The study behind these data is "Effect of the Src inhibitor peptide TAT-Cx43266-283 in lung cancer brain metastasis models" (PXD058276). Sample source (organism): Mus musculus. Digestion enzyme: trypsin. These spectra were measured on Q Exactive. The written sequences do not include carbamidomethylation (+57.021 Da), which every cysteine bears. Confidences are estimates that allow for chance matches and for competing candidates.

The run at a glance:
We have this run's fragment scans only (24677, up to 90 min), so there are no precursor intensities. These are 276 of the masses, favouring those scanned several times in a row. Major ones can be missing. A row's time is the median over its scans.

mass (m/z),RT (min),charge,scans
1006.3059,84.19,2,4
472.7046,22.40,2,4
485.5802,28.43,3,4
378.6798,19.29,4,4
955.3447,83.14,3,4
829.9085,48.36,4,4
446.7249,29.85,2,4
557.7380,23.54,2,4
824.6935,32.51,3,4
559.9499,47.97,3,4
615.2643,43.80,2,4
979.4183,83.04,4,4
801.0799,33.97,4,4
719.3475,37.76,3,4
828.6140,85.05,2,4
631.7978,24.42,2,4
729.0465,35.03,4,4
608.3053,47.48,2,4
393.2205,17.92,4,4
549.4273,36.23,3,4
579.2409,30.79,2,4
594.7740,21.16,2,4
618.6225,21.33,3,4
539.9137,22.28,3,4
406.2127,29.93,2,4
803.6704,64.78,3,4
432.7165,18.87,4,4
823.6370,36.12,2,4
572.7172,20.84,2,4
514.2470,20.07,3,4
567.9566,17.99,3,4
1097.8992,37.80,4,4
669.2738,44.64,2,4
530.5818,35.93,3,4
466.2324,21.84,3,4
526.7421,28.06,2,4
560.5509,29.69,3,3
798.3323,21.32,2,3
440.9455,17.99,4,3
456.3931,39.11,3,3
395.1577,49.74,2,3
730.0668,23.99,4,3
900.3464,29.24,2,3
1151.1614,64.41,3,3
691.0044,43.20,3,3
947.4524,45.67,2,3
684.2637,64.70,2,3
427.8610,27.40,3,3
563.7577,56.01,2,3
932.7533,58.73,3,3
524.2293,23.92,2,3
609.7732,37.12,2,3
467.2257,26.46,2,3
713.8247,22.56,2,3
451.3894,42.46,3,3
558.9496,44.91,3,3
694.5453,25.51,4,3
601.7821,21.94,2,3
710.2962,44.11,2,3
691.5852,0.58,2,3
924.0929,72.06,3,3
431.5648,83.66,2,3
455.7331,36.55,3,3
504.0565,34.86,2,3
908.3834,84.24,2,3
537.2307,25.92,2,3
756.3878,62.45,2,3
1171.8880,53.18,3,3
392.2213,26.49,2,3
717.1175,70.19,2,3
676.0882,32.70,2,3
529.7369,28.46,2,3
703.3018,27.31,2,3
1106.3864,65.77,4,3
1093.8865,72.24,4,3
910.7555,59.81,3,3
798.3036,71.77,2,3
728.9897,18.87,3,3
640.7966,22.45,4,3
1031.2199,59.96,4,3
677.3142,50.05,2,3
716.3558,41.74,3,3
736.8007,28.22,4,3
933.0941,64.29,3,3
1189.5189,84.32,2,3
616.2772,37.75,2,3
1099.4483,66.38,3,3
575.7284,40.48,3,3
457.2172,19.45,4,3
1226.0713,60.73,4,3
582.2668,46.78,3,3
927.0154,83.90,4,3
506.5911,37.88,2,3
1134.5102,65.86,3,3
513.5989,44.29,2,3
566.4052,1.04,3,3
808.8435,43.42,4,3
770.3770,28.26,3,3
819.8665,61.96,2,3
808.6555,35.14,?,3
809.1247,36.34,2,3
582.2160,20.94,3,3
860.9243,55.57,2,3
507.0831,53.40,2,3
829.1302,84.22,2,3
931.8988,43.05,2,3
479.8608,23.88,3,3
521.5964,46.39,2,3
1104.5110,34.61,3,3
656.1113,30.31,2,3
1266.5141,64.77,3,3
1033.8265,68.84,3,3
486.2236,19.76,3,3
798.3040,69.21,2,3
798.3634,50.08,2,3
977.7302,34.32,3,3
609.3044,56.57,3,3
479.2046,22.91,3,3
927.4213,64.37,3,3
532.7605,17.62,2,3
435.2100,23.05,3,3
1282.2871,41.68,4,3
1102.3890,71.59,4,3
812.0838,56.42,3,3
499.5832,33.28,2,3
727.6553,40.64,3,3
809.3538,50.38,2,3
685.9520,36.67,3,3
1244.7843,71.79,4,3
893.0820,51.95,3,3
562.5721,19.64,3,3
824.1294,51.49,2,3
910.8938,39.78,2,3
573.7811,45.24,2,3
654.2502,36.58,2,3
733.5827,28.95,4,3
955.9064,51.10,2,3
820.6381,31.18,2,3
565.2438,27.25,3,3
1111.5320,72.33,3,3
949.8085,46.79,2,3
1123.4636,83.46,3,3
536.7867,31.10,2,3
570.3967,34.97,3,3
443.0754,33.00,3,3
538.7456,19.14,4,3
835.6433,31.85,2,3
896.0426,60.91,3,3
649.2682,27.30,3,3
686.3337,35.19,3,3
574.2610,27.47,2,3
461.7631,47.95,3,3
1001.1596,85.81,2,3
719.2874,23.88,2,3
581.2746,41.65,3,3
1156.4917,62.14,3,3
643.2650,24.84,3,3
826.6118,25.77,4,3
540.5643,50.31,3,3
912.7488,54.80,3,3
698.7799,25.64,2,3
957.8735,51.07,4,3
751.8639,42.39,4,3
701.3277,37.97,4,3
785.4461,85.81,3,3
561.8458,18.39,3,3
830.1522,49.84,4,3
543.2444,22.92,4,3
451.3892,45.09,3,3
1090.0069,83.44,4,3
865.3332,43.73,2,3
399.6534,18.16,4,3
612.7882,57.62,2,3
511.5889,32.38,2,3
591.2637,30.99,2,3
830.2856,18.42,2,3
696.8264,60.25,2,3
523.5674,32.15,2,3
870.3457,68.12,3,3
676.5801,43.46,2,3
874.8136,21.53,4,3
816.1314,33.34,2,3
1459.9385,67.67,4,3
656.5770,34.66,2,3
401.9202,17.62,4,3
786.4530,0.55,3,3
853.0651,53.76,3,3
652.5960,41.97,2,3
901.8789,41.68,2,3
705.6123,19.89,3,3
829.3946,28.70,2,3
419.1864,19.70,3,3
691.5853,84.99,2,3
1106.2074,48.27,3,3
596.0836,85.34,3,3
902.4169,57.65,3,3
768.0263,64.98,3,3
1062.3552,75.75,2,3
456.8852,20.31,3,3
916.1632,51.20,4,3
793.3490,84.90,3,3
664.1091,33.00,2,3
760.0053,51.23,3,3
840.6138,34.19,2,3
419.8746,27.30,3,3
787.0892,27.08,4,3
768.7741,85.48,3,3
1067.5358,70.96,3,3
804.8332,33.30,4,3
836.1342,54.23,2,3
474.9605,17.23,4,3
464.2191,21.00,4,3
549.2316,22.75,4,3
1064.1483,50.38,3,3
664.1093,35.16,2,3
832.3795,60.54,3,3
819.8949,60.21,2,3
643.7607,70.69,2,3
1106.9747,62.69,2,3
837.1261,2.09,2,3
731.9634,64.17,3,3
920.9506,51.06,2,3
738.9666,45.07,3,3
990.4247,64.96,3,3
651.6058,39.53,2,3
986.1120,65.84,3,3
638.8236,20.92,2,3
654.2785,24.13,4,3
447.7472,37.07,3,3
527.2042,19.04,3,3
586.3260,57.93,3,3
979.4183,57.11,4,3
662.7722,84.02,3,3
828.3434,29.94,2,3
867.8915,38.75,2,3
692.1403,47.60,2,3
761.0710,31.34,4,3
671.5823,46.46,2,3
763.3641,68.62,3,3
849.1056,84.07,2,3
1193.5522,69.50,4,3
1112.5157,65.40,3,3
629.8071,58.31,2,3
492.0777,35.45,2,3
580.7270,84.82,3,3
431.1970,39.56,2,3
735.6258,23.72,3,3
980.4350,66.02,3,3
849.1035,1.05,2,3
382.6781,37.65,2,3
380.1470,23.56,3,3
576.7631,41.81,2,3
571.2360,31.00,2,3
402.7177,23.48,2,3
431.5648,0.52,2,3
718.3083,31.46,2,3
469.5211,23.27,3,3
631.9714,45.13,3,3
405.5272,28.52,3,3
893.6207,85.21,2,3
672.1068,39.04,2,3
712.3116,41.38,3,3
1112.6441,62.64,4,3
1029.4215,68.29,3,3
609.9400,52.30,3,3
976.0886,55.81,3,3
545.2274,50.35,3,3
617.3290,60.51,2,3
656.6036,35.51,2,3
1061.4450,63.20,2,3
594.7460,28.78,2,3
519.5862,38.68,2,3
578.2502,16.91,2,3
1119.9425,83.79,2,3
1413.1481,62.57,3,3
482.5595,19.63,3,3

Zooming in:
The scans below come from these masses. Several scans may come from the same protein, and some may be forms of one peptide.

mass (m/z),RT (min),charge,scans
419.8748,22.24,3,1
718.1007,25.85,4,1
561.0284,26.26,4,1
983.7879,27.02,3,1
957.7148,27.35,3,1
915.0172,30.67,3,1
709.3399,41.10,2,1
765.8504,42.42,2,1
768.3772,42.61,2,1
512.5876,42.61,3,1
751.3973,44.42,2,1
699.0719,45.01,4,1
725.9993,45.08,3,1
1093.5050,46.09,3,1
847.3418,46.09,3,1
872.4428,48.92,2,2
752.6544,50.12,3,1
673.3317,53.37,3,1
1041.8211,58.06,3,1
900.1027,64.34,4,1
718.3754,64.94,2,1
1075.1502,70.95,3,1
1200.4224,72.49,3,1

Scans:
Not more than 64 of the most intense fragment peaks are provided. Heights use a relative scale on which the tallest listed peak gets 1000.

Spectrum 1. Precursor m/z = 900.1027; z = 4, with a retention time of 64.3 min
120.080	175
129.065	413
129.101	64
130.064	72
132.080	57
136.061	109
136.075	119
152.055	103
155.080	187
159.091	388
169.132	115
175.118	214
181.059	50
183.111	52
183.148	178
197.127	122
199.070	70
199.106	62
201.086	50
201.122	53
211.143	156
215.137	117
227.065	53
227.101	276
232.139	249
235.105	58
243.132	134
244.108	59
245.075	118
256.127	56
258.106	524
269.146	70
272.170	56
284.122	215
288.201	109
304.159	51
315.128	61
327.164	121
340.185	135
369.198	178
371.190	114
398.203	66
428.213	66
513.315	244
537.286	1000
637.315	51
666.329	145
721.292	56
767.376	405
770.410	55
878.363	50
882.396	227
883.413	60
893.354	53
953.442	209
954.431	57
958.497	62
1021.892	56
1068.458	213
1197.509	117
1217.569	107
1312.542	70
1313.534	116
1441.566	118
Fragment matches: 175.12 y1; 232.14 y2; 369.20 y3; 537.29 y5; 269.15 y5++; 666.33 y6; 767.38 y7; 882.40 y8; 953.44 y9; 1068.46 y10; 1197.51 y11; 1312.54 y12; 1441.57 y13; 721.29 y13++; 878.36 y16++; 1021.89 y19++; 129.07 b2; 258.11 b3; 371.19 b4; 428.21 b5; 155.08 int. GP; 183.15 int. PL-CO; 199.11 int. PE-CO; 201.09 int. AE; 211.14 int. PL; 215.14 int. EL-CO; 227.07 int. ED-H2O; 227.10 int. PE; 243.13 int. EL; 244.11 int. GW; 245.08 int. ED; 284.12 int. GPE; 340.19 int. EPL; 159.09 imm. W
Likeliest peptide: GAELGPEPLELS[Phospho]DS[Phospho]GDDAGWEDEDADTEPAHGR (confident, 99%)
From: Protein arginine N-methyltransferase 3 (Prmt3, Q922H1)

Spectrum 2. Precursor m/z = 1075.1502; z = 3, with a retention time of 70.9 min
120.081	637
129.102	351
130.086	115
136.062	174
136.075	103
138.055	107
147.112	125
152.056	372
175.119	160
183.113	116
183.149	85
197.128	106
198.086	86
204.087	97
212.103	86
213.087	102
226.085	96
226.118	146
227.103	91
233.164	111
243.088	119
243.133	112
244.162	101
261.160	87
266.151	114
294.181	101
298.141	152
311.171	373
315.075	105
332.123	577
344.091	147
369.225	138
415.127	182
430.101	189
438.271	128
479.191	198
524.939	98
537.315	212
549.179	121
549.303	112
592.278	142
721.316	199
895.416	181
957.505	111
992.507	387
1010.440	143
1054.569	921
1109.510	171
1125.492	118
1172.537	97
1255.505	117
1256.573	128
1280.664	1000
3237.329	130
Fragment matches: 175.12 y1; 369.23 y3; 537.32 y5; 1054.57 y10; 1280.66 y12; 315.08 b2; 430.10 b3; 332.12 b3-H3PO4; 479.19 b4-H3PO4; 592.28 b5-H3PO4; 721.32 b6-H3PO4; 227.10 int. EP; 233.16 int. FL-CO; 243.13 int. LE; 261.16 int. FL; 266.15 int. PAP; 298.14 int. EPA; 120.08 imm. F
Likeliest peptide: S[Phospho]FDFLEALDEPTMETHPEPPPPEPAPPR (probable, 90%)
From: Apical junction component 1 homolog (Ajm1, A2AJA9)

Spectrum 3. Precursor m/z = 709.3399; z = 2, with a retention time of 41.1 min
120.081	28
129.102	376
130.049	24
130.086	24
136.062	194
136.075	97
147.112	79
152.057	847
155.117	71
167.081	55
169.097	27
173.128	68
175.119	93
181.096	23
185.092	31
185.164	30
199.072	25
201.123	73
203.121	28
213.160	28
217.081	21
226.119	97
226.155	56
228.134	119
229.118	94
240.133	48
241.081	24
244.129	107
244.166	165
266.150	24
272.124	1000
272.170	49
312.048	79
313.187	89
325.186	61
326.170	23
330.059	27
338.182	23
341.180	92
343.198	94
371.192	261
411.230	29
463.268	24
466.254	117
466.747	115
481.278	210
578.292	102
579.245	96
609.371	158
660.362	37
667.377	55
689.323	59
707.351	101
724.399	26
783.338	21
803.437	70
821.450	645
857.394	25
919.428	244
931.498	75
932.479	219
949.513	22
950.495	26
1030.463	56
Fragment matches: none
Likeliest peptide: unknown

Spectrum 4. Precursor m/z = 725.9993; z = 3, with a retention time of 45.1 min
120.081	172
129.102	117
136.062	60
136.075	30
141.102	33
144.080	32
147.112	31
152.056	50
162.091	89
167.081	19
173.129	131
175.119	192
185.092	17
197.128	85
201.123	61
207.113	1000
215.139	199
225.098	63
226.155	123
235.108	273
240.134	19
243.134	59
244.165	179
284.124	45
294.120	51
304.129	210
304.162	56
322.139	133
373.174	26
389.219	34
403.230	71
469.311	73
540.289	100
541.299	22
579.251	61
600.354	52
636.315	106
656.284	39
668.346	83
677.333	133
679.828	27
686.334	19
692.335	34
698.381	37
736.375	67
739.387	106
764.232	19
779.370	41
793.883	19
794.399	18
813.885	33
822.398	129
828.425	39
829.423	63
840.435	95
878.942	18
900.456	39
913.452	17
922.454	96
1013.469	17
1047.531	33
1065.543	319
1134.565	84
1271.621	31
Fragment matches: 175.12 y1; 304.16 y2; 403.23 y3; 540.29 y4; 668.35 y5; 739.39 y6; 840.44 y7; 1065.54 y9; 235.11 b2; 322.14 b3; 1047.53 y9-H2O; 1134.57 y10-H3PO4; 1271.62 y11-H3PO4; 636.32 y11-H3PO4++; 679.83 y12-H3PO4++; 736.38 y13-H3PO4++; 793.88 y14-H3PO4++; 822.40 y15-H3PO4++; 878.94 y16-H3PO4++; 922.45 y17-H3PO4++; 304.13 b3-H2O; 1013.47 b10-H3PO4; 207.11 a2; 173.13 int. SL-CO; 201.12 int. SL; 225.10 int. SH; 373.17 int. SLGD; 120.08 imm. F
Likeliest peptide: SFSLGDLSHS[Phospho]PQTAQHVER (confident, 99%)
From: Coiled-coil domain-containing protein 177 (Ccdc177, Q3UHB8)

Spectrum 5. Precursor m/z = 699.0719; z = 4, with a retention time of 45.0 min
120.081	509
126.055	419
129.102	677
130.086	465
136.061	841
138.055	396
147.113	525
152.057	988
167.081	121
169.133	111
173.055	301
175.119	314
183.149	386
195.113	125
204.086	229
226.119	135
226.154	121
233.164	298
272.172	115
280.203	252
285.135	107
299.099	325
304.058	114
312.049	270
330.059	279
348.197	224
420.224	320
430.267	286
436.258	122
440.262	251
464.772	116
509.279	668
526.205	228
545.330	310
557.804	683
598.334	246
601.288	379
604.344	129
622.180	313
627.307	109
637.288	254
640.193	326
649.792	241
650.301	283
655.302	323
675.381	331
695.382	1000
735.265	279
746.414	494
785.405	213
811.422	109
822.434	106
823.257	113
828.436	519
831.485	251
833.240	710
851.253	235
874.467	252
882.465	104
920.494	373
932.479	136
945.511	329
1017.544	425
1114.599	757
Fragment matches: 175.12 y1; 272.17 y2; 598.33 y5; 695.38 y6; 348.20 y6++; 920.49 y8; 1017.54 y9; 509.28 y9++; 1114.60 y10; 557.80 y10++; 874.47 y16++; 851.25 b6; 640.19 b5-H3PO4; 833.24 b6-H2O; 823.26 a6; 420.22 int. PPPQ; 436.26 int. PPIQ; 604.34 int. PPIQAP
Likeliest peptide: RCS[Phospho]S[Phospho]SLPPIQAPSHPPPQPPTQPR at M+1 (possible, 50%); alternatively RCSS[Phospho]S[Phospho]LPPIQAPSHPPPQPPTQPR at M+1 (unlikely, 20%); alternatively RCS[Phospho]SS[Phospho]LPPIQAPSHPPPQPPTQPR at M+1 (unlikely, 15%)
From: Rho GTPase-activating protein 17 (Arhgap17, Q3UIA2)

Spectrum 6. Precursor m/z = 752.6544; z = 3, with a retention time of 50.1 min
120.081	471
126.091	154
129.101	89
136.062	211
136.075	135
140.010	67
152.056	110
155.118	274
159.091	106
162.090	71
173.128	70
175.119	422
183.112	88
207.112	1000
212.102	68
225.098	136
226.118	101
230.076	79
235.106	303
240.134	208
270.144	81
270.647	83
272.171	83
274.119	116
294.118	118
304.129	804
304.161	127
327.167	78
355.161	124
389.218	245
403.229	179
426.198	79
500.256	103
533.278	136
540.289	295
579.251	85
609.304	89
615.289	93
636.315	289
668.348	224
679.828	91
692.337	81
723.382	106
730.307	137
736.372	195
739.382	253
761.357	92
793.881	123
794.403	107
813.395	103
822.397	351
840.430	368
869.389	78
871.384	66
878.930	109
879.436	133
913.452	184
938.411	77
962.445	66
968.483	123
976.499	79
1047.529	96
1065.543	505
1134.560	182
Compared with scan 4, this peptide measures about 79.97 Da heavier. Shared peaks include that scan's y1, y2, y3, y4, y5, y6, y7 and y9.
Fragment matches: 175.12 y1; 304.16 y2; 403.23 y3; 540.29 y4; 270.65 y4++; 668.35 y5; 739.38 y6; 840.43 y7; 968.48 y8; 1065.54 y9; 533.28 y9++; 871.38 y15++; 235.11 b2; 1047.53 y9-H2O; 1134.56 y10-H3PO4; 636.32 y11-H3PO4++; 679.83 y12-H3PO4++; 736.37 y13-H3PO4++; 793.88 y14-H3PO4++; 822.40 y15-H3PO4++; 878.93 y16-H3PO4++; 962.45 y17-H3PO4++; 304.13 b3-H3PO4; 207.11 a2; 225.10 int. SH; 226.12 int. PQ; 327.17 int. PQT; 120.08 imm. F; 879.44 y16-H3PO4++ isotope
Likeliest peptide: SFS[Phospho]LGDLSHS[Phospho]PQTAQHVER (confident, 98%)
From: Coiled-coil domain-containing protein 177 (Ccdc177, Q3UHB8)

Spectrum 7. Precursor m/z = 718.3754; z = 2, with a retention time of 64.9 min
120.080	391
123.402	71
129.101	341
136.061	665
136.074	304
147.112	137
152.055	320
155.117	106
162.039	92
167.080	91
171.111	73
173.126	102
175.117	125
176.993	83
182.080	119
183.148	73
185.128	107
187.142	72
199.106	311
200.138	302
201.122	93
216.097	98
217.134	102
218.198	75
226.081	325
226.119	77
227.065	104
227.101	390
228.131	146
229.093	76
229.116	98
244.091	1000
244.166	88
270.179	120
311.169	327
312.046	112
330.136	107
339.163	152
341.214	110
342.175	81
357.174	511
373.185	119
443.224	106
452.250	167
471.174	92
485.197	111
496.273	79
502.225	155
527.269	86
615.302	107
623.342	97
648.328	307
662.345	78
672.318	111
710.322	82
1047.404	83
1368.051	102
Fragment matches: none
Likeliest peptide: unidentified

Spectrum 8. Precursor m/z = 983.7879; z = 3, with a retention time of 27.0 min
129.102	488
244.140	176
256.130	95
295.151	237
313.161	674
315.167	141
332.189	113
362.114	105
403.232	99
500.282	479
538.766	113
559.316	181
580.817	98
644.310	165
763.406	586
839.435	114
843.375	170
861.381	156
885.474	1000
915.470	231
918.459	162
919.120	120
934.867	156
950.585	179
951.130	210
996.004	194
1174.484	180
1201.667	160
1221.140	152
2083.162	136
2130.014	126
Fragment matches: 332.19 y3; 403.23 y4; 500.28 y5; 861.38 y8; 244.14 b2; 1174.48 b10; 129.10 y1-H2O; 315.17 y3-NH3; 763.41 y8-H3PO4; 843.38 y8-H2O; 1201.67 y13-H3PO4; 839.44 y18-H3PO4++; 1221.14 y25-H3PO4++; 313.16 b3-H3PO4; 538.77 b10-H3PO4++; 644.31 b13-H3PO4++; 996.00 b20-H3PO4++; 951.13 precursor-H3PO4+++
Likeliest peptide: RSS[Phospho]PSNRPPDGPGHQPAAAKPPS[Phospho]PAQGK (likely, 80%); alternatively RS[Phospho]SPSNRPPDGPGHQPAAAKPPS[Phospho]PAQGK (unlikely, 5%)
From: E3 ubiquitin-protein ligase ZFP91 (Zfp91, Q62511)

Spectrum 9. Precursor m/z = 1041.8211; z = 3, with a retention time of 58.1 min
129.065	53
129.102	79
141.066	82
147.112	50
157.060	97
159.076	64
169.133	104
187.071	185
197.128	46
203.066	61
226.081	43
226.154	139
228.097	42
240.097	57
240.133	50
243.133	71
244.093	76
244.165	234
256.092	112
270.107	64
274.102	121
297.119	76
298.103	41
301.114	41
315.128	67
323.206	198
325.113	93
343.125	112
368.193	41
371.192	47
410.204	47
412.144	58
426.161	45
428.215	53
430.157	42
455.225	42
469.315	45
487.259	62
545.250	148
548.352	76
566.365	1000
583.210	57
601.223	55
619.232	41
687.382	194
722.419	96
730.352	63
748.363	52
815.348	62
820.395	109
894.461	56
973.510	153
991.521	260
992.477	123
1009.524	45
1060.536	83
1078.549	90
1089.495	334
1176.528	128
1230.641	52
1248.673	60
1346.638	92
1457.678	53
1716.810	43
Fragment matches: 147.11 y1; 244.17 y2; 469.32 y4; 566.37 y5; 820.40 y7; 1089.50 y10; 545.25 y10++; 1176.53 y11; 1346.64 y13; 1716.81 y16; 187.07 b2; 274.10 b3; 619.23 b8; 815.35 b10; 129.10 y1-H2O; 226.15 y2-H2O; 722.42 y7-H3PO4; 894.46 y9-H3PO4; 991.52 y10-H3PO4; 1078.55 y11-H3PO4; 1457.68 y14-NH3; 256.09 b3-H2O; 343.13 b4-H2O; 430.16 b5-H2O; 601.22 b8-H2O; 159.08 a2; 169.13 int. PV-CO; 197.13 int. PV; 203.07 int. DS; 243.13 int. LE; 270.11 int. PGD; 297.12 int. EQG-H2O; 315.13 int. EQG; 323.21 int. PPK; 371.19 int. LEQ; 428.22 int. LEQG
Likeliest peptide: ADSSSGGGPVFSSTGILEQGLSPGDSS[Phospho]PPKPK (likely, 80%); alternatively ADSSSGGGPVFSSTGILEQGLSPGDS[Phospho]SPPKPK (unlikely, 10%)
From: Rho GTPase-activating protein 17 (Arhgap17, Q3UIA2)

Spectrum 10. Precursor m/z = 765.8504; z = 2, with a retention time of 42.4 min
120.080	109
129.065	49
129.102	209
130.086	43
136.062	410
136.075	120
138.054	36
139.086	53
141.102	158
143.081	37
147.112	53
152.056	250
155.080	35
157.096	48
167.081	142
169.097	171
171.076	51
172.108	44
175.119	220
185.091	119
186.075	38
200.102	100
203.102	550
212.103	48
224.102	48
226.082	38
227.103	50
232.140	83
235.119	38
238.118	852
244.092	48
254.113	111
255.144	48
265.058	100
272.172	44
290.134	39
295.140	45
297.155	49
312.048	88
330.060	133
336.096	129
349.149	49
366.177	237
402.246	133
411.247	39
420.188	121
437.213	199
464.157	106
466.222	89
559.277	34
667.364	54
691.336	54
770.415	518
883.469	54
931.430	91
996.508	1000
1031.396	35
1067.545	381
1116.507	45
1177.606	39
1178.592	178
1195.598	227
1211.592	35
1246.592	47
Fragment matches: 175.12 y1; 232.14 y2; 402.25 y4; 770.42 y8; 996.51 y10; 1067.55 y11; 1195.60 y12; 265.06 b2; 336.10 b3; 464.16 b4; 1177.61 y12-H2O; 167.08 b2-H3PO4; 238.12 b3-H3PO4; 366.18 b4-H3PO4; 437.21 b5-H3PO4; 141.10 int. PA-CO; 143.08 int. AA; 169.10 int. PA; 172.11 int. AQ-CO; 200.10 int. AQ; 227.10 int. PE; 297.16 int. PAQ
Likeliest peptide: S[Phospho]PAQAPEPAAEGLGR (confident, 99%)
From: Apical junction component 1 homolog (Ajm1, A2AJA9)

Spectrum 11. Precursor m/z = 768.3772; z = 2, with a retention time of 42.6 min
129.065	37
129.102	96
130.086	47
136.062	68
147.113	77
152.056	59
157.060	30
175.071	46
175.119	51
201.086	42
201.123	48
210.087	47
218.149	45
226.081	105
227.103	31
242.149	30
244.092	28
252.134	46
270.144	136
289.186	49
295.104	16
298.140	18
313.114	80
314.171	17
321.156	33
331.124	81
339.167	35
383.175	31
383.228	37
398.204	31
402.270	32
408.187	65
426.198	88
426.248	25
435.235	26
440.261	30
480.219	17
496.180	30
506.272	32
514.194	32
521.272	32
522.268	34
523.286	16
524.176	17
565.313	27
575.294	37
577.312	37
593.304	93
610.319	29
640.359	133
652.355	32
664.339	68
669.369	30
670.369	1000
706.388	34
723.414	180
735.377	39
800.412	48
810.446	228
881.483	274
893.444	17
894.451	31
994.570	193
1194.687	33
Fragment matches: 147.11 y1; 218.15 y2; 289.19 y3; 402.27 y4; 723.41 y7; 810.45 y8; 881.48 y9; 994.57 y10; 1194.69 y12; 175.07 b2; 129.10 y1-H2O; 130.09 y1-NH3; 201.12 y2-NH3; 706.39 y7-NH3; 157.06 b2-H2O; 244.09 b3-H3PO4; 331.12 b4-H3PO4; 524.18 b5-H2O; 575.29 b12-H3PO4++; 435.24 int. PSHI; 506.27 int. PSHIA; 577.31 int. PSHIAA
Likeliest peptide: SSS[Phospho]SLLASPSHIAAK (likely, 65%); alternatively S[Phospho]SSSLLASPSHIAAK (unlikely, 20%); alternatively SS[Phospho]SSLLASPSHIAAK (unlikely, 5%)
From: Extended synaptotagmin-2 (Esyt2, Q3TZZ7)

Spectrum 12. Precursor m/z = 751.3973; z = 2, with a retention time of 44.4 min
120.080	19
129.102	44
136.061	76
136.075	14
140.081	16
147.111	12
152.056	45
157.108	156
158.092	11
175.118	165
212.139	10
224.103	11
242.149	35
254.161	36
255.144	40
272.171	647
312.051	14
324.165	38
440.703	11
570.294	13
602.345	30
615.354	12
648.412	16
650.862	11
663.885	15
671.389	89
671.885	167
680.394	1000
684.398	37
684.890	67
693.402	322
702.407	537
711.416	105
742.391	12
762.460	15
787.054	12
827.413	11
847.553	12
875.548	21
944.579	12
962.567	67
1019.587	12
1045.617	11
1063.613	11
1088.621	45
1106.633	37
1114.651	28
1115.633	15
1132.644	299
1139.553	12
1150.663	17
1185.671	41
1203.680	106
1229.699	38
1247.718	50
Fragment matches: 175.12 y1; 272.17 y2; 254.16 b2; 648.41 b6; 762.46 b7; 875.55 b8; 962.57 b9; 1063.61 b10; 157.11 y1-H2O; 158.09 y1-NH3; 255.14 y2-NH3; 1150.66 y11-H3PO4; 1247.72 y12-H3PO4; 944.58 b9-H2O; 1045.62 b10-H2O; 1132.64 b11-H3PO4; 1229.70 b12-H3PO4; 615.35 b12-H3PO4++; 847.55 a8; 702.41 precursor-H3PO4++; 742.39 precursor-H2O++
Likeliest peptide: RPPVVVNLSTS[Phospho]PR (confident, 98%)
From: Apical junction component 1 homolog (Ajm1, A2AJA9)

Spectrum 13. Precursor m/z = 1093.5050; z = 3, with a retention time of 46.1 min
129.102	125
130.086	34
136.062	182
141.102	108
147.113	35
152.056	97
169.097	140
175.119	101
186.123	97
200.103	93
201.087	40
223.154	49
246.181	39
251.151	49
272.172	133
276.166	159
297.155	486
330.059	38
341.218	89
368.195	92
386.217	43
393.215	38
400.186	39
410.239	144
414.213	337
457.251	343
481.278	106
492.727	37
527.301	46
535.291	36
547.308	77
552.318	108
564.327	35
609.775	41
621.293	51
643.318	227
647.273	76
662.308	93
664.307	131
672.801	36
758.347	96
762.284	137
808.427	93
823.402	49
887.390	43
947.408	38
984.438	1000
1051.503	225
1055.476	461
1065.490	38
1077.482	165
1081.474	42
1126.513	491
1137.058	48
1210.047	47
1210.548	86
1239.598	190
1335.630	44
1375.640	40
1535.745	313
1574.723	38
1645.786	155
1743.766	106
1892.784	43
Fragment matches: 175.12 y1; 272.17 y2; 386.22 y4; 457.25 y5; 643.32 y7; 758.35 y8; 887.39 y9; 984.44 y10; 492.73 y10++; 1055.48 y11; 1126.51 y12; 1239.60 y13; 1535.75 y16; 662.31 b6; 672.80 b13++; 1743.77 b17; 564.33 b6-H3PO4; 1645.79 b17-H3PO4; 823.40 b17-H3PO4++; 141.10 int. AP-CO; 169.10 int. AP; 200.10 int. QA; 201.09 int. AE; 297.16 int. QAP; 368.20 int. AQAP; 400.19 int. QAEA; 410.24 int. PAQL; 481.28 int. PAQLA; 552.32 int. PAQLAA
Likeliest peptide: VAAS[Phospho]PRPGAEEQAEAQAPAQLAAPEDADAGGPR (probable, 90%)
From: General transcription factor 3C polypeptide 1 (Gtf3c1, Q8K284)

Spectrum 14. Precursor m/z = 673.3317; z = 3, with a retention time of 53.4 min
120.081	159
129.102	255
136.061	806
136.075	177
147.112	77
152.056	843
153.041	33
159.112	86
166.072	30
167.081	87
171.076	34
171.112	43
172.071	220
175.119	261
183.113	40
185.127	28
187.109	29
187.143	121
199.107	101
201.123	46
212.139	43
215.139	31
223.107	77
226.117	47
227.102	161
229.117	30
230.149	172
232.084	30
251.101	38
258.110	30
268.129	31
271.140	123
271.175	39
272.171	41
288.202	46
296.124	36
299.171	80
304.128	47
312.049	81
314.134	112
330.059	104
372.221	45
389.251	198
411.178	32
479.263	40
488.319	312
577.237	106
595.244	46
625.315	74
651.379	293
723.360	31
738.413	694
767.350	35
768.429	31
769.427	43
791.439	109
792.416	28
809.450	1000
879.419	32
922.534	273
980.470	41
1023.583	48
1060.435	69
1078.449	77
Fragment matches: 175.12 y1; 288.20 y2; 389.25 y3; 488.32 y4; 651.38 y5; 738.41 y6; 809.45 y7; 922.53 y8; 1023.58 y9; 230.15 b2; 595.24 b5; 411.18 b7++; 271.18 y2-NH3; 372.22 y3-NH3; 791.44 y7-H2O; 212.14 b2-H2O; 299.17 b3-H3PO4; 577.24 b5-H2O; 723.36 b7-H3PO4; 1078.45 b10-H2O; 171.11 int. PT-CO; 183.11 int. VT-H2O; 185.13 int. IA; 187.14 int. TI-CO; 199.11 int. PT; 201.12 int. VT; 215.14 int. TI; 223.11 int. SY-CO; 227.10 int. PE; 251.10 int. SY; 296.12 int. PES-H2O; 314.13 int. PES; 136.08 imm. Y
Likeliest peptide: TKS[Phospho]PTPESSTIASYVTLR (probable, 90%); alternatively TKSPT[Phospho]PESSTIASYVTLR (unlikely, 5%)
From: Pleckstrin homology domain containing, family A member 5 (Plekha5, E9Q6H8)

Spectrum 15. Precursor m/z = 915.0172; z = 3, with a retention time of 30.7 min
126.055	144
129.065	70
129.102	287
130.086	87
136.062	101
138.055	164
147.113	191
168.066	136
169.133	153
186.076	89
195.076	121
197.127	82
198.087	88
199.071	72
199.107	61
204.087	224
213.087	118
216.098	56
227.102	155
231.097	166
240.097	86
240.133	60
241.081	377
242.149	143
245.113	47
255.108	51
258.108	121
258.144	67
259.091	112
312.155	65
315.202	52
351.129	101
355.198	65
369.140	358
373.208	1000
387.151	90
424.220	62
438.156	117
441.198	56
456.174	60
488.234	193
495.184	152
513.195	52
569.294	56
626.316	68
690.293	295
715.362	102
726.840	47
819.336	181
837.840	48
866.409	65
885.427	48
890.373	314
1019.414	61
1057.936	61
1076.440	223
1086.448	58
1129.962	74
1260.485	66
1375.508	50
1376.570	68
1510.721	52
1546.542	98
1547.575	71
Fragment matches: 147.11 y1; 373.21 y3; 488.23 y4; 690.29 y6; 819.34 y7; 890.37 y8; 1019.41 y9; 1076.44 y10; 259.09 b2; 387.15 b3; 129.10 y1-H2O; 130.09 y1-NH3; 258.14 y2-H2O; 355.20 y3-H2O; 1260.49 y12-H3PO4; 1375.51 y13-H3PO4; 837.84 y16-H3PO4++; 1057.94 y20-H3PO4++; 1086.45 y21-H3PO4++; 1129.96 y22-H3PO4++; 241.08 b2-H2O; 369.14 b3-H2O; 456.17 b4-H2O; 513.20 b5-H2O; 231.10 a2; 169.13 int. PV-CO; 197.13 int. PV; 198.09 int. QS-H2O; 199.11 int. PE-CO; 213.09 int. DP; 216.10 int. QS; 227.10 int. PE; 240.10 int. EQ-H2O; 258.11 int. EQ; 312.16 int. PVD; 441.20 int. PVDE; 569.29 int. PVDEK; 626.32 int. PVDEKG
Likeliest peptide: EEQSGPVDEKGNDS[Phospho]DGEAESDDPEK (confident, 99%)
From: Vacuolar protein sorting-associated protein 4B (Vps4b, P46467)

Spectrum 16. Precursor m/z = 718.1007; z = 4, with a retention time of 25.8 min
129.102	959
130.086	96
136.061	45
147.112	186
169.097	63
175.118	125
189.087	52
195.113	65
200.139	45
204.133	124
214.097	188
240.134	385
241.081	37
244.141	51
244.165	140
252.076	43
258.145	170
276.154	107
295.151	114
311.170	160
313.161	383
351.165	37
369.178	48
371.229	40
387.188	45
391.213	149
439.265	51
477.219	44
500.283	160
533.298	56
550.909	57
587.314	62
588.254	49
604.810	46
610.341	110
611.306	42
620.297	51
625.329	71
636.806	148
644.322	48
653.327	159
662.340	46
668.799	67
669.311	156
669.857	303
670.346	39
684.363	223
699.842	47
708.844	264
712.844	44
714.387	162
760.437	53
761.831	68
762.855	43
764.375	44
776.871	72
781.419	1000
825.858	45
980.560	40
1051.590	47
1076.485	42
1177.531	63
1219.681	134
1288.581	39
Fragment matches: 147.11 y1; 204.13 y2; 500.28 y5; 587.31 y6; 684.36 y7; 781.42 y8; 391.21 y8++; 980.56 y10; 1051.59 y11; 1219.68 y13; 610.34 y13++; 244.14 b2; 761.83 b14++; 825.86 b15++; 550.91 b15+++; 129.10 y1-H2O; 130.09 y1-NH3; 313.16 b3-H3PO4; 712.84 b14-H3PO4++; 776.87 b15-H3PO4++; 240.13 int. PAA; 311.17 int. PAAA; 439.27 int. PAAAK
Likeliest peptide: RSS[Phospho]PSNRPPDGPGHQPAAAKPPSPAQGK (probable, 85%)
From: E3 ubiquitin-protein ligase ZFP91 (Zfp91, Q62511)

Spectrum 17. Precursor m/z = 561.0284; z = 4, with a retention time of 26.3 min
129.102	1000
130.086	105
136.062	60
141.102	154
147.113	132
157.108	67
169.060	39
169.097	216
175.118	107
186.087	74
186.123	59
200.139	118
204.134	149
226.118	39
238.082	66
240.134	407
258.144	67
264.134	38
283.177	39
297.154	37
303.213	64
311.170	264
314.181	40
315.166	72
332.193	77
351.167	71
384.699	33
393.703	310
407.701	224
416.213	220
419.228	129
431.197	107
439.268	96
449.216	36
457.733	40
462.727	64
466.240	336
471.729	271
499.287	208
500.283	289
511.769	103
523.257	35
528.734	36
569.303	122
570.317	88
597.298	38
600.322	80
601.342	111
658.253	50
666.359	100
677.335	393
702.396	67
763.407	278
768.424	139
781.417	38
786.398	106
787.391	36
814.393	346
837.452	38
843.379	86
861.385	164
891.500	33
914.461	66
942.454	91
Compared with scan 16, the neutral mass is about 628.29 Da lighter. The peaks in common include that scan's y1, y2 and y5.
Fragment matches: 147.11 y1; 204.13 y2; 332.19 y3; 500.28 y5; 861.39 y8; 431.20 y8++; 466.24 b4; 523.26 b5; 677.34 b7; 814.39 b8; 407.70 b8++; 942.45 b9; 471.73 b9++; 129.10 y1-H2O; 130.09 y1-NH3; 186.12 y2-H2O; 314.18 y3-H2O; 315.17 y3-NH3; 569.30 y6-H3PO4; 666.36 y7-H3PO4; 763.41 y8-H3PO4; 843.38 y8-H2O; 891.50 y9-H3PO4; 601.34 y13-H3PO4++; 449.22 b4-NH3; 462.73 b9-H2O++; 786.40 a8; 914.46 a9; 141.10 int. PA-CO; 169.10 int. PA; 186.09 int. QG; 200.14 int. AK; 226.12 int. QP; 240.13 int. PAA; 297.15 int. QPA; 311.17 int. PAAA; 439.27 int. PAAAK
Likeliest peptide: RPPDGPGHQPAAAKPPS[Phospho]PAQGK (confident, 99%)
From: E3 ubiquitin-protein ligase ZFP91 (Zfp91, Q62511)

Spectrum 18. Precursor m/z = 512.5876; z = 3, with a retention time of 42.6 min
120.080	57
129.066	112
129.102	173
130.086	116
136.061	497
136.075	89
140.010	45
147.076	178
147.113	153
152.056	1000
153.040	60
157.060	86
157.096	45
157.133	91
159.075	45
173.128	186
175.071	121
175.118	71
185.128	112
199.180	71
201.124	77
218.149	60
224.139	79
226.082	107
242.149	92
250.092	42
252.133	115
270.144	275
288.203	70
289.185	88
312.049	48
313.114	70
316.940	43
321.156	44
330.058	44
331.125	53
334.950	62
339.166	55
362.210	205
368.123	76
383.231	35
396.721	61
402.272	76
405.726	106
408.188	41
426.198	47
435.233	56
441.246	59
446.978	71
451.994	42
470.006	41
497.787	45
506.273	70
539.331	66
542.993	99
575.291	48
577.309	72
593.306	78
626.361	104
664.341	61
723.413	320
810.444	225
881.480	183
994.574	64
Fragment matches: 147.11 y1; 218.15 y2; 289.19 y3; 402.27 y4; 539.33 y5; 626.36 y6; 723.41 y7; 362.21 y7++; 810.44 y8; 405.73 y8++; 881.48 y9; 441.25 y9++; 994.57 y10; 497.79 y10++; 175.07 b2; 129.10 y1-H2O; 130.09 y1-NH3; 201.12 y2-NH3; 396.72 y8-H2O++; 157.06 b2-H2O; 331.13 b4-H3PO4; 147.08 a2; 368.12 int. S[Phospho]SL; 435.23 int. PSHI; 506.27 int. PSHIA; 577.31 int. PSHIAA
Likeliest peptide: SSS[Phospho]SLLASPSHIAAK (possible, 50%); alternatively SSSS[Phospho]LLASPSHIAAK (unlikely, 30%); alternatively SS[Phospho]SSLLASPSHIAAK (unlikely, 10%); alternatively S[Phospho]SSSLLASPSHIAAK (unlikely, 5%)
From: Extended synaptotagmin-2 (Esyt2, Q3TZZ7)

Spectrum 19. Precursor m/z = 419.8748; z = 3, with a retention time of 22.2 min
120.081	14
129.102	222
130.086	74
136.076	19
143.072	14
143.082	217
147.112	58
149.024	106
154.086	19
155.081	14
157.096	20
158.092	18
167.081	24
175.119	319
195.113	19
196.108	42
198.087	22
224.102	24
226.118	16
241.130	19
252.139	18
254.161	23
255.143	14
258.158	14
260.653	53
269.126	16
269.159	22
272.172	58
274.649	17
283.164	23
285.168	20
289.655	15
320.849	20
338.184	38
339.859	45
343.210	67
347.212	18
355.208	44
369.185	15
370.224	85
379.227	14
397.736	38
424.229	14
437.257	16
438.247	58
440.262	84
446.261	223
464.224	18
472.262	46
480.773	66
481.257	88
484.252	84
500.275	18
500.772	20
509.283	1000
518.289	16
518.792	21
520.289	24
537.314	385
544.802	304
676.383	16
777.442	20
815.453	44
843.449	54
Fragment matches: 175.12 y1; 343.21 y3; 440.26 y4; 537.31 y5; 269.16 y5++; 347.21 y6++; 397.74 y7++; 446.26 y8++; 143.08 b2; 158.09 y1-NH3; 520.29 y5-NH3; 676.38 y6-NH3; 777.44 y7-NH3; 437.26 y8-H2O++; 480.77 y9-H3PO4++; 509.28 y10-H3PO4++; 544.80 y11-H3PO4++; 269.13 b4-H3PO4; 195.11 int. PP; 254.16 int. RP; 258.16 int. TR; 355.21 int. PTR
Likeliest peptide: AAGS[Phospho]PTRPPPAR (probable, 95%)
From: Apical junction component 1 homolog (Ajm1, A2AJA9)

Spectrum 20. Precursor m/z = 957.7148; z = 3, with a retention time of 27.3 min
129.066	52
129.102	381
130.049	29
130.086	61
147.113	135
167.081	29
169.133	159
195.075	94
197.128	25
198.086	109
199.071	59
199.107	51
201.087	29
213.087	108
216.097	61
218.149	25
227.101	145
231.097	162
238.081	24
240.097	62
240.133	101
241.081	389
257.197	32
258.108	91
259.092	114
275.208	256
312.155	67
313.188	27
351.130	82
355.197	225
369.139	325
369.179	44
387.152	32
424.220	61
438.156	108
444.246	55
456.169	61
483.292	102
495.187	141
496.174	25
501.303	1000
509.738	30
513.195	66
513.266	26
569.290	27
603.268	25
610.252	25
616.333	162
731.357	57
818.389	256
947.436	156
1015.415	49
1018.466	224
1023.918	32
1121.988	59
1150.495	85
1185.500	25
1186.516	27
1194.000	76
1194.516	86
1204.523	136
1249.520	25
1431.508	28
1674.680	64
Relative to scan 15, this peptide measures about 128.09 Da heavier. The peaks in common include scan 15's b2, b3 and y1. Moved by the same mass: scan 15's y3 to 501.30 (y4 here), y4 to 616.33 (y5 here), y6 to 818.39 (y7 here), y7 to 947.44 (y8 here), y8 to 1018.47 (y9 here).
Fragment matches: 147.11 y1; 275.21 y2; 501.30 y4; 616.33 y5; 731.36 y6; 818.39 y7; 947.44 y8; 1018.47 y9; 509.74 y9++; 1204.52 y11; 259.09 b2; 387.15 b3; 129.10 y1-H2O; 130.09 y1-NH3; 257.20 y2-H2O; 483.29 y4-H2O; 1186.52 y11-H2O; 1674.68 y16-H3PO4; 1023.92 y19-H3PO4++; 1121.99 y21-H3PO4++; 1150.50 y22-H3PO4++; 1194.00 y23-H3PO4++; 241.08 b2-H2O; 369.14 b3-H2O; 456.17 b4-H2O; 513.20 b5-H2O; 610.25 b6-H2O; 231.10 a2; 169.13 int. PV-CO; 197.13 int. PV; 198.09 int. QS-H2O; 199.11 int. PE-CO; 201.09 int. EA; 213.09 int. DP; 216.10 int. QS; 227.10 int. PE; 240.10 int. EQ-H2O; 258.11 int. EQ; 312.16 int. PVD; 355.20 int. PEK; 369.18 int. GPVD; 569.29 int. PVDEK
Likeliest peptide: EEQSGPVDEKGNDS[Phospho]DGEAESDDPEKK (confident, 99%)
From: Vacuolar protein sorting-associated protein 4B (Vps4b, P46467)

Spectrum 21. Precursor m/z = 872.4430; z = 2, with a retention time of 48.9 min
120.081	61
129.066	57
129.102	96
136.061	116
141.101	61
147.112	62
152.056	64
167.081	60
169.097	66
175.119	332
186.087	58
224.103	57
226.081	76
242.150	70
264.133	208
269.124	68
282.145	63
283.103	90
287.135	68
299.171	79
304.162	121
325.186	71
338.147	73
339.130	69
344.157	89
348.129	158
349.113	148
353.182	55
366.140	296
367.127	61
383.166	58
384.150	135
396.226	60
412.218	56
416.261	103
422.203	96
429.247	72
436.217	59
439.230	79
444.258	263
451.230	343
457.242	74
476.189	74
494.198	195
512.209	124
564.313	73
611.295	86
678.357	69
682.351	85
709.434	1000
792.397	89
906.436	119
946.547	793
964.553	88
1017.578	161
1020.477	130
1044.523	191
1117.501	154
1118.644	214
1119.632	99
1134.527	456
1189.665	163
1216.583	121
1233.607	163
Fragment matches: 175.12 y1; 416.26 y3; 709.43 y6; 1044.52 y9; 287.14 b3; 344.16 b4; 457.24 b5; 946.55 y9-H3PO4; 1017.58 y10-H3PO4; 1189.67 y12-H3PO4; 269.12 b3-H2O; 439.23 b5-H2O; 682.35 b8-H2O; 429.25 a5; 242.15 int. GLA; 299.17 int. QGL
Likeliest peptide: ASQGLATAPAS[Phospho]PPVLQR (confident, 99%)
From: Apical junction component 1 homolog (Ajm1, A2AJA9)

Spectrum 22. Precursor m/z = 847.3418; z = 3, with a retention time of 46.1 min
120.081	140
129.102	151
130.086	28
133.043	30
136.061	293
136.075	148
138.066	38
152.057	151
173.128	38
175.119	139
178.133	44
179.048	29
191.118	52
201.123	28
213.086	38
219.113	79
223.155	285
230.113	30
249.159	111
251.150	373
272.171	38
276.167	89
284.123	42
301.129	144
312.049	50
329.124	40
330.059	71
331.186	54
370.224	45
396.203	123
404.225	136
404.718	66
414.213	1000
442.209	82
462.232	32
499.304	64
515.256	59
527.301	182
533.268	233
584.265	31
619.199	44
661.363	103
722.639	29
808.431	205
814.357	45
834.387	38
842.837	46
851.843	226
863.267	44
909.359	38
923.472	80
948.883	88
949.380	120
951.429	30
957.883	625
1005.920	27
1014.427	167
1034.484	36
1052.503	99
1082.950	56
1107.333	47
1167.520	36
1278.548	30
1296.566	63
Fragment matches: 951.43 y8; 219.11 b2; 129.10 y1-H2O; 130.09 y1-NH3; 191.12 a2; 814.36 precursor-H3PO4+++; 120.08 imm. F; 133.04 imm. C(cam)
Likeliest peptide: FAVLN[Deamidated]DS[Phospho]DKSDDEASSCNDQLK at M+1 (unlikely, 25%); alternatively FAVLNDS[Phospho]DKSDDEASSCN[Deamidated]DQLK at M+1 (unlikely, 15%)
From: Interferon-induced helicase C domain-containing protein 1 (Ifih1, Q8R5F7), if the peptide is right

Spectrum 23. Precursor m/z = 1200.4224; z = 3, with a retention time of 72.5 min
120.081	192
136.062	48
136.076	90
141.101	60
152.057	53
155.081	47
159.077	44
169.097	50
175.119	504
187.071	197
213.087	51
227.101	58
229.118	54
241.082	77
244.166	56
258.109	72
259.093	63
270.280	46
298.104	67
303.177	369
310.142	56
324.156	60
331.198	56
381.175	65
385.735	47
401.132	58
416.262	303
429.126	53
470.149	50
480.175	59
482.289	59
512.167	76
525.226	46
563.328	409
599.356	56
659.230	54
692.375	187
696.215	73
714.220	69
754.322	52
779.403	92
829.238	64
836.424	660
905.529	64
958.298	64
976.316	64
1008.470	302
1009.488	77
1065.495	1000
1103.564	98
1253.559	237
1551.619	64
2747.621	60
Fragment matches: 175.12 y1; 303.18 y2; 416.26 y3; 563.33 y4; 692.38 y5; 779.40 y6; 836.42 y7; 1008.47 y9; 1065.50 y10; 1253.56 y12; 401.13 b4-H3PO4; 159.08 int. GE-CO; 187.07 int. GE; 229.12 int. VE; 241.08 int. EE-H2O; 258.11 int. EAG; 259.09 int. EE; 120.08 imm. F
Likeliest peptide: S[Phospho]DDTS[Phospho]DEDFVEEAGEEDGGSDGMGGDGSEFLQR (unlikely, 25%); alternatively SDDTS[Phospho]DEDFVEEAGEEDGGS[Phospho]DGMGGDGSEFLQR (unlikely, 25%); alternatively SDDT[Phospho]S[Phospho]DEDFVEEAGEEDGGSDGMGGDGSEFLQR (unlikely, 15%); alternatively S[Phospho]DDTSDEDFVEEAGEEDGGS[Phospho]DGMGGDGSEFLQR (unlikely, 15%)
From: Protein HEXIM1 (Hexim1, Q8R409), if the peptide is right

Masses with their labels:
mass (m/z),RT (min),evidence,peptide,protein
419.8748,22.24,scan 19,AAGS[Phospho]PTRPPPAR,Ajm1
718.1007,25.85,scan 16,RSS[Phospho]PSNRPPDGPGHQPAAAKPPSPAQGK,Zfp91
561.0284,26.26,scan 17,RPPDGPGHQPAAAKPPS[Phospho]PAQGK,Zfp91
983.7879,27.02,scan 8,RSS[Phospho]PSNRPPDGPGHQPAAAKPPS[Phospho]PAQGK (site uncertain),Zfp91
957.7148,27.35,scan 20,EEQSGPVDEKGNDS[Phospho]DGEAESDDPEKK,Vps4b
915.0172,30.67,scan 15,EEQSGPVDEKGNDS[Phospho]DGEAESDDPEK,Vps4b
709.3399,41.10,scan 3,unlabelled,-
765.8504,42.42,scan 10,S[Phospho]PAQAPEPAAEGLGR,Ajm1
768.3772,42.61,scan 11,SSS[Phospho]SLLASPSHIAAK (site uncertain),Esyt2
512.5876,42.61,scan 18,SSS[Phospho]SLLASPSHIAAK (site uncertain),Esyt2
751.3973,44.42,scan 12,RPPVVVNLSTS[Phospho]PR,Ajm1
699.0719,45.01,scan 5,RCS[Phospho]S[Phospho]SLPPIQAPSHPPPQPPTQPR at M+1 (site uncertain),Arhgap17
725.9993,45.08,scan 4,SFSLGDLSHS[Phospho]PQTAQHVER,Ccdc177
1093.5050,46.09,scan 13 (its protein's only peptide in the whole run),VAAS[Phospho]PRPGAEEQAEAQAPAQLAAPEDADAGGPR,Gtf3c1 (rests on one peptide)
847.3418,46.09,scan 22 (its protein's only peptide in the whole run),FAVLN[Deamidated]DS[Phospho]DKSDDEASSCNDQLK at M+1 (only a guess),"Ifih1, if the peptide is right (rests on one peptide)"
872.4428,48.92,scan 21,ASQGLATAPAS[Phospho]PPVLQR,Ajm1
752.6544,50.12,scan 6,SFS[Phospho]LGDLSHS[Phospho]PQTAQHVER,Ccdc177
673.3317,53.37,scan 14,TKS[Phospho]PTPESSTIASYVTLR (site uncertain),Plekha5
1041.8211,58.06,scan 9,ADSSSGGGPVFSSTGILEQGLSPGDSS[Phospho]PPKPK (site uncertain),Arhgap17
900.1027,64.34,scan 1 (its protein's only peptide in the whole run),GAELGPEPLELS[Phospho]DS[Phospho]GDDAGWEDEDADTEPAHGR,Prmt3 (rests on one peptide)
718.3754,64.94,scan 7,unlabelled,-
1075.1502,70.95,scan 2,S[Phospho]FDFLEALDEPTMETHPEPPPPEPAPPR,Ajm1
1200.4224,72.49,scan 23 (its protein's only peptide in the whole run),S[Phospho]DDTS[Phospho]DEDFVEEAGEEDGGSDGMGGDGSEFLQR (only a guess),"Hexim1, if the peptide is right (rests on one peptide)"

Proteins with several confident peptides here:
- Scans 2, 10, 12, 19 and 21: 5 peptides of Apical junction component 1 homolog (Ajm1, A2AJA9). These scans cover residues 52-79, 99-115, 489-501, 593-607 and 851-862 of its 974 residues.
- Scans 5 and 9: 2 peptides of Rho GTPase-activating protein 17 (Arhgap17, Q3UIA2). These scans cover residues 549-580 and 696-719 of its 846 residues.
- Scans 8, 16 and 17: 2 peptides of E3 ubiquitin-protein ligase ZFP91 (Zfp91, Q62511). These scans cover residues 84-111 of its 572 residues.
- Scans 15 and 20: 2 peptides of Vacuolar protein sorting-associated protein 4B (Vps4b, P46467). These scans cover residues 89-114 of its 444 residues.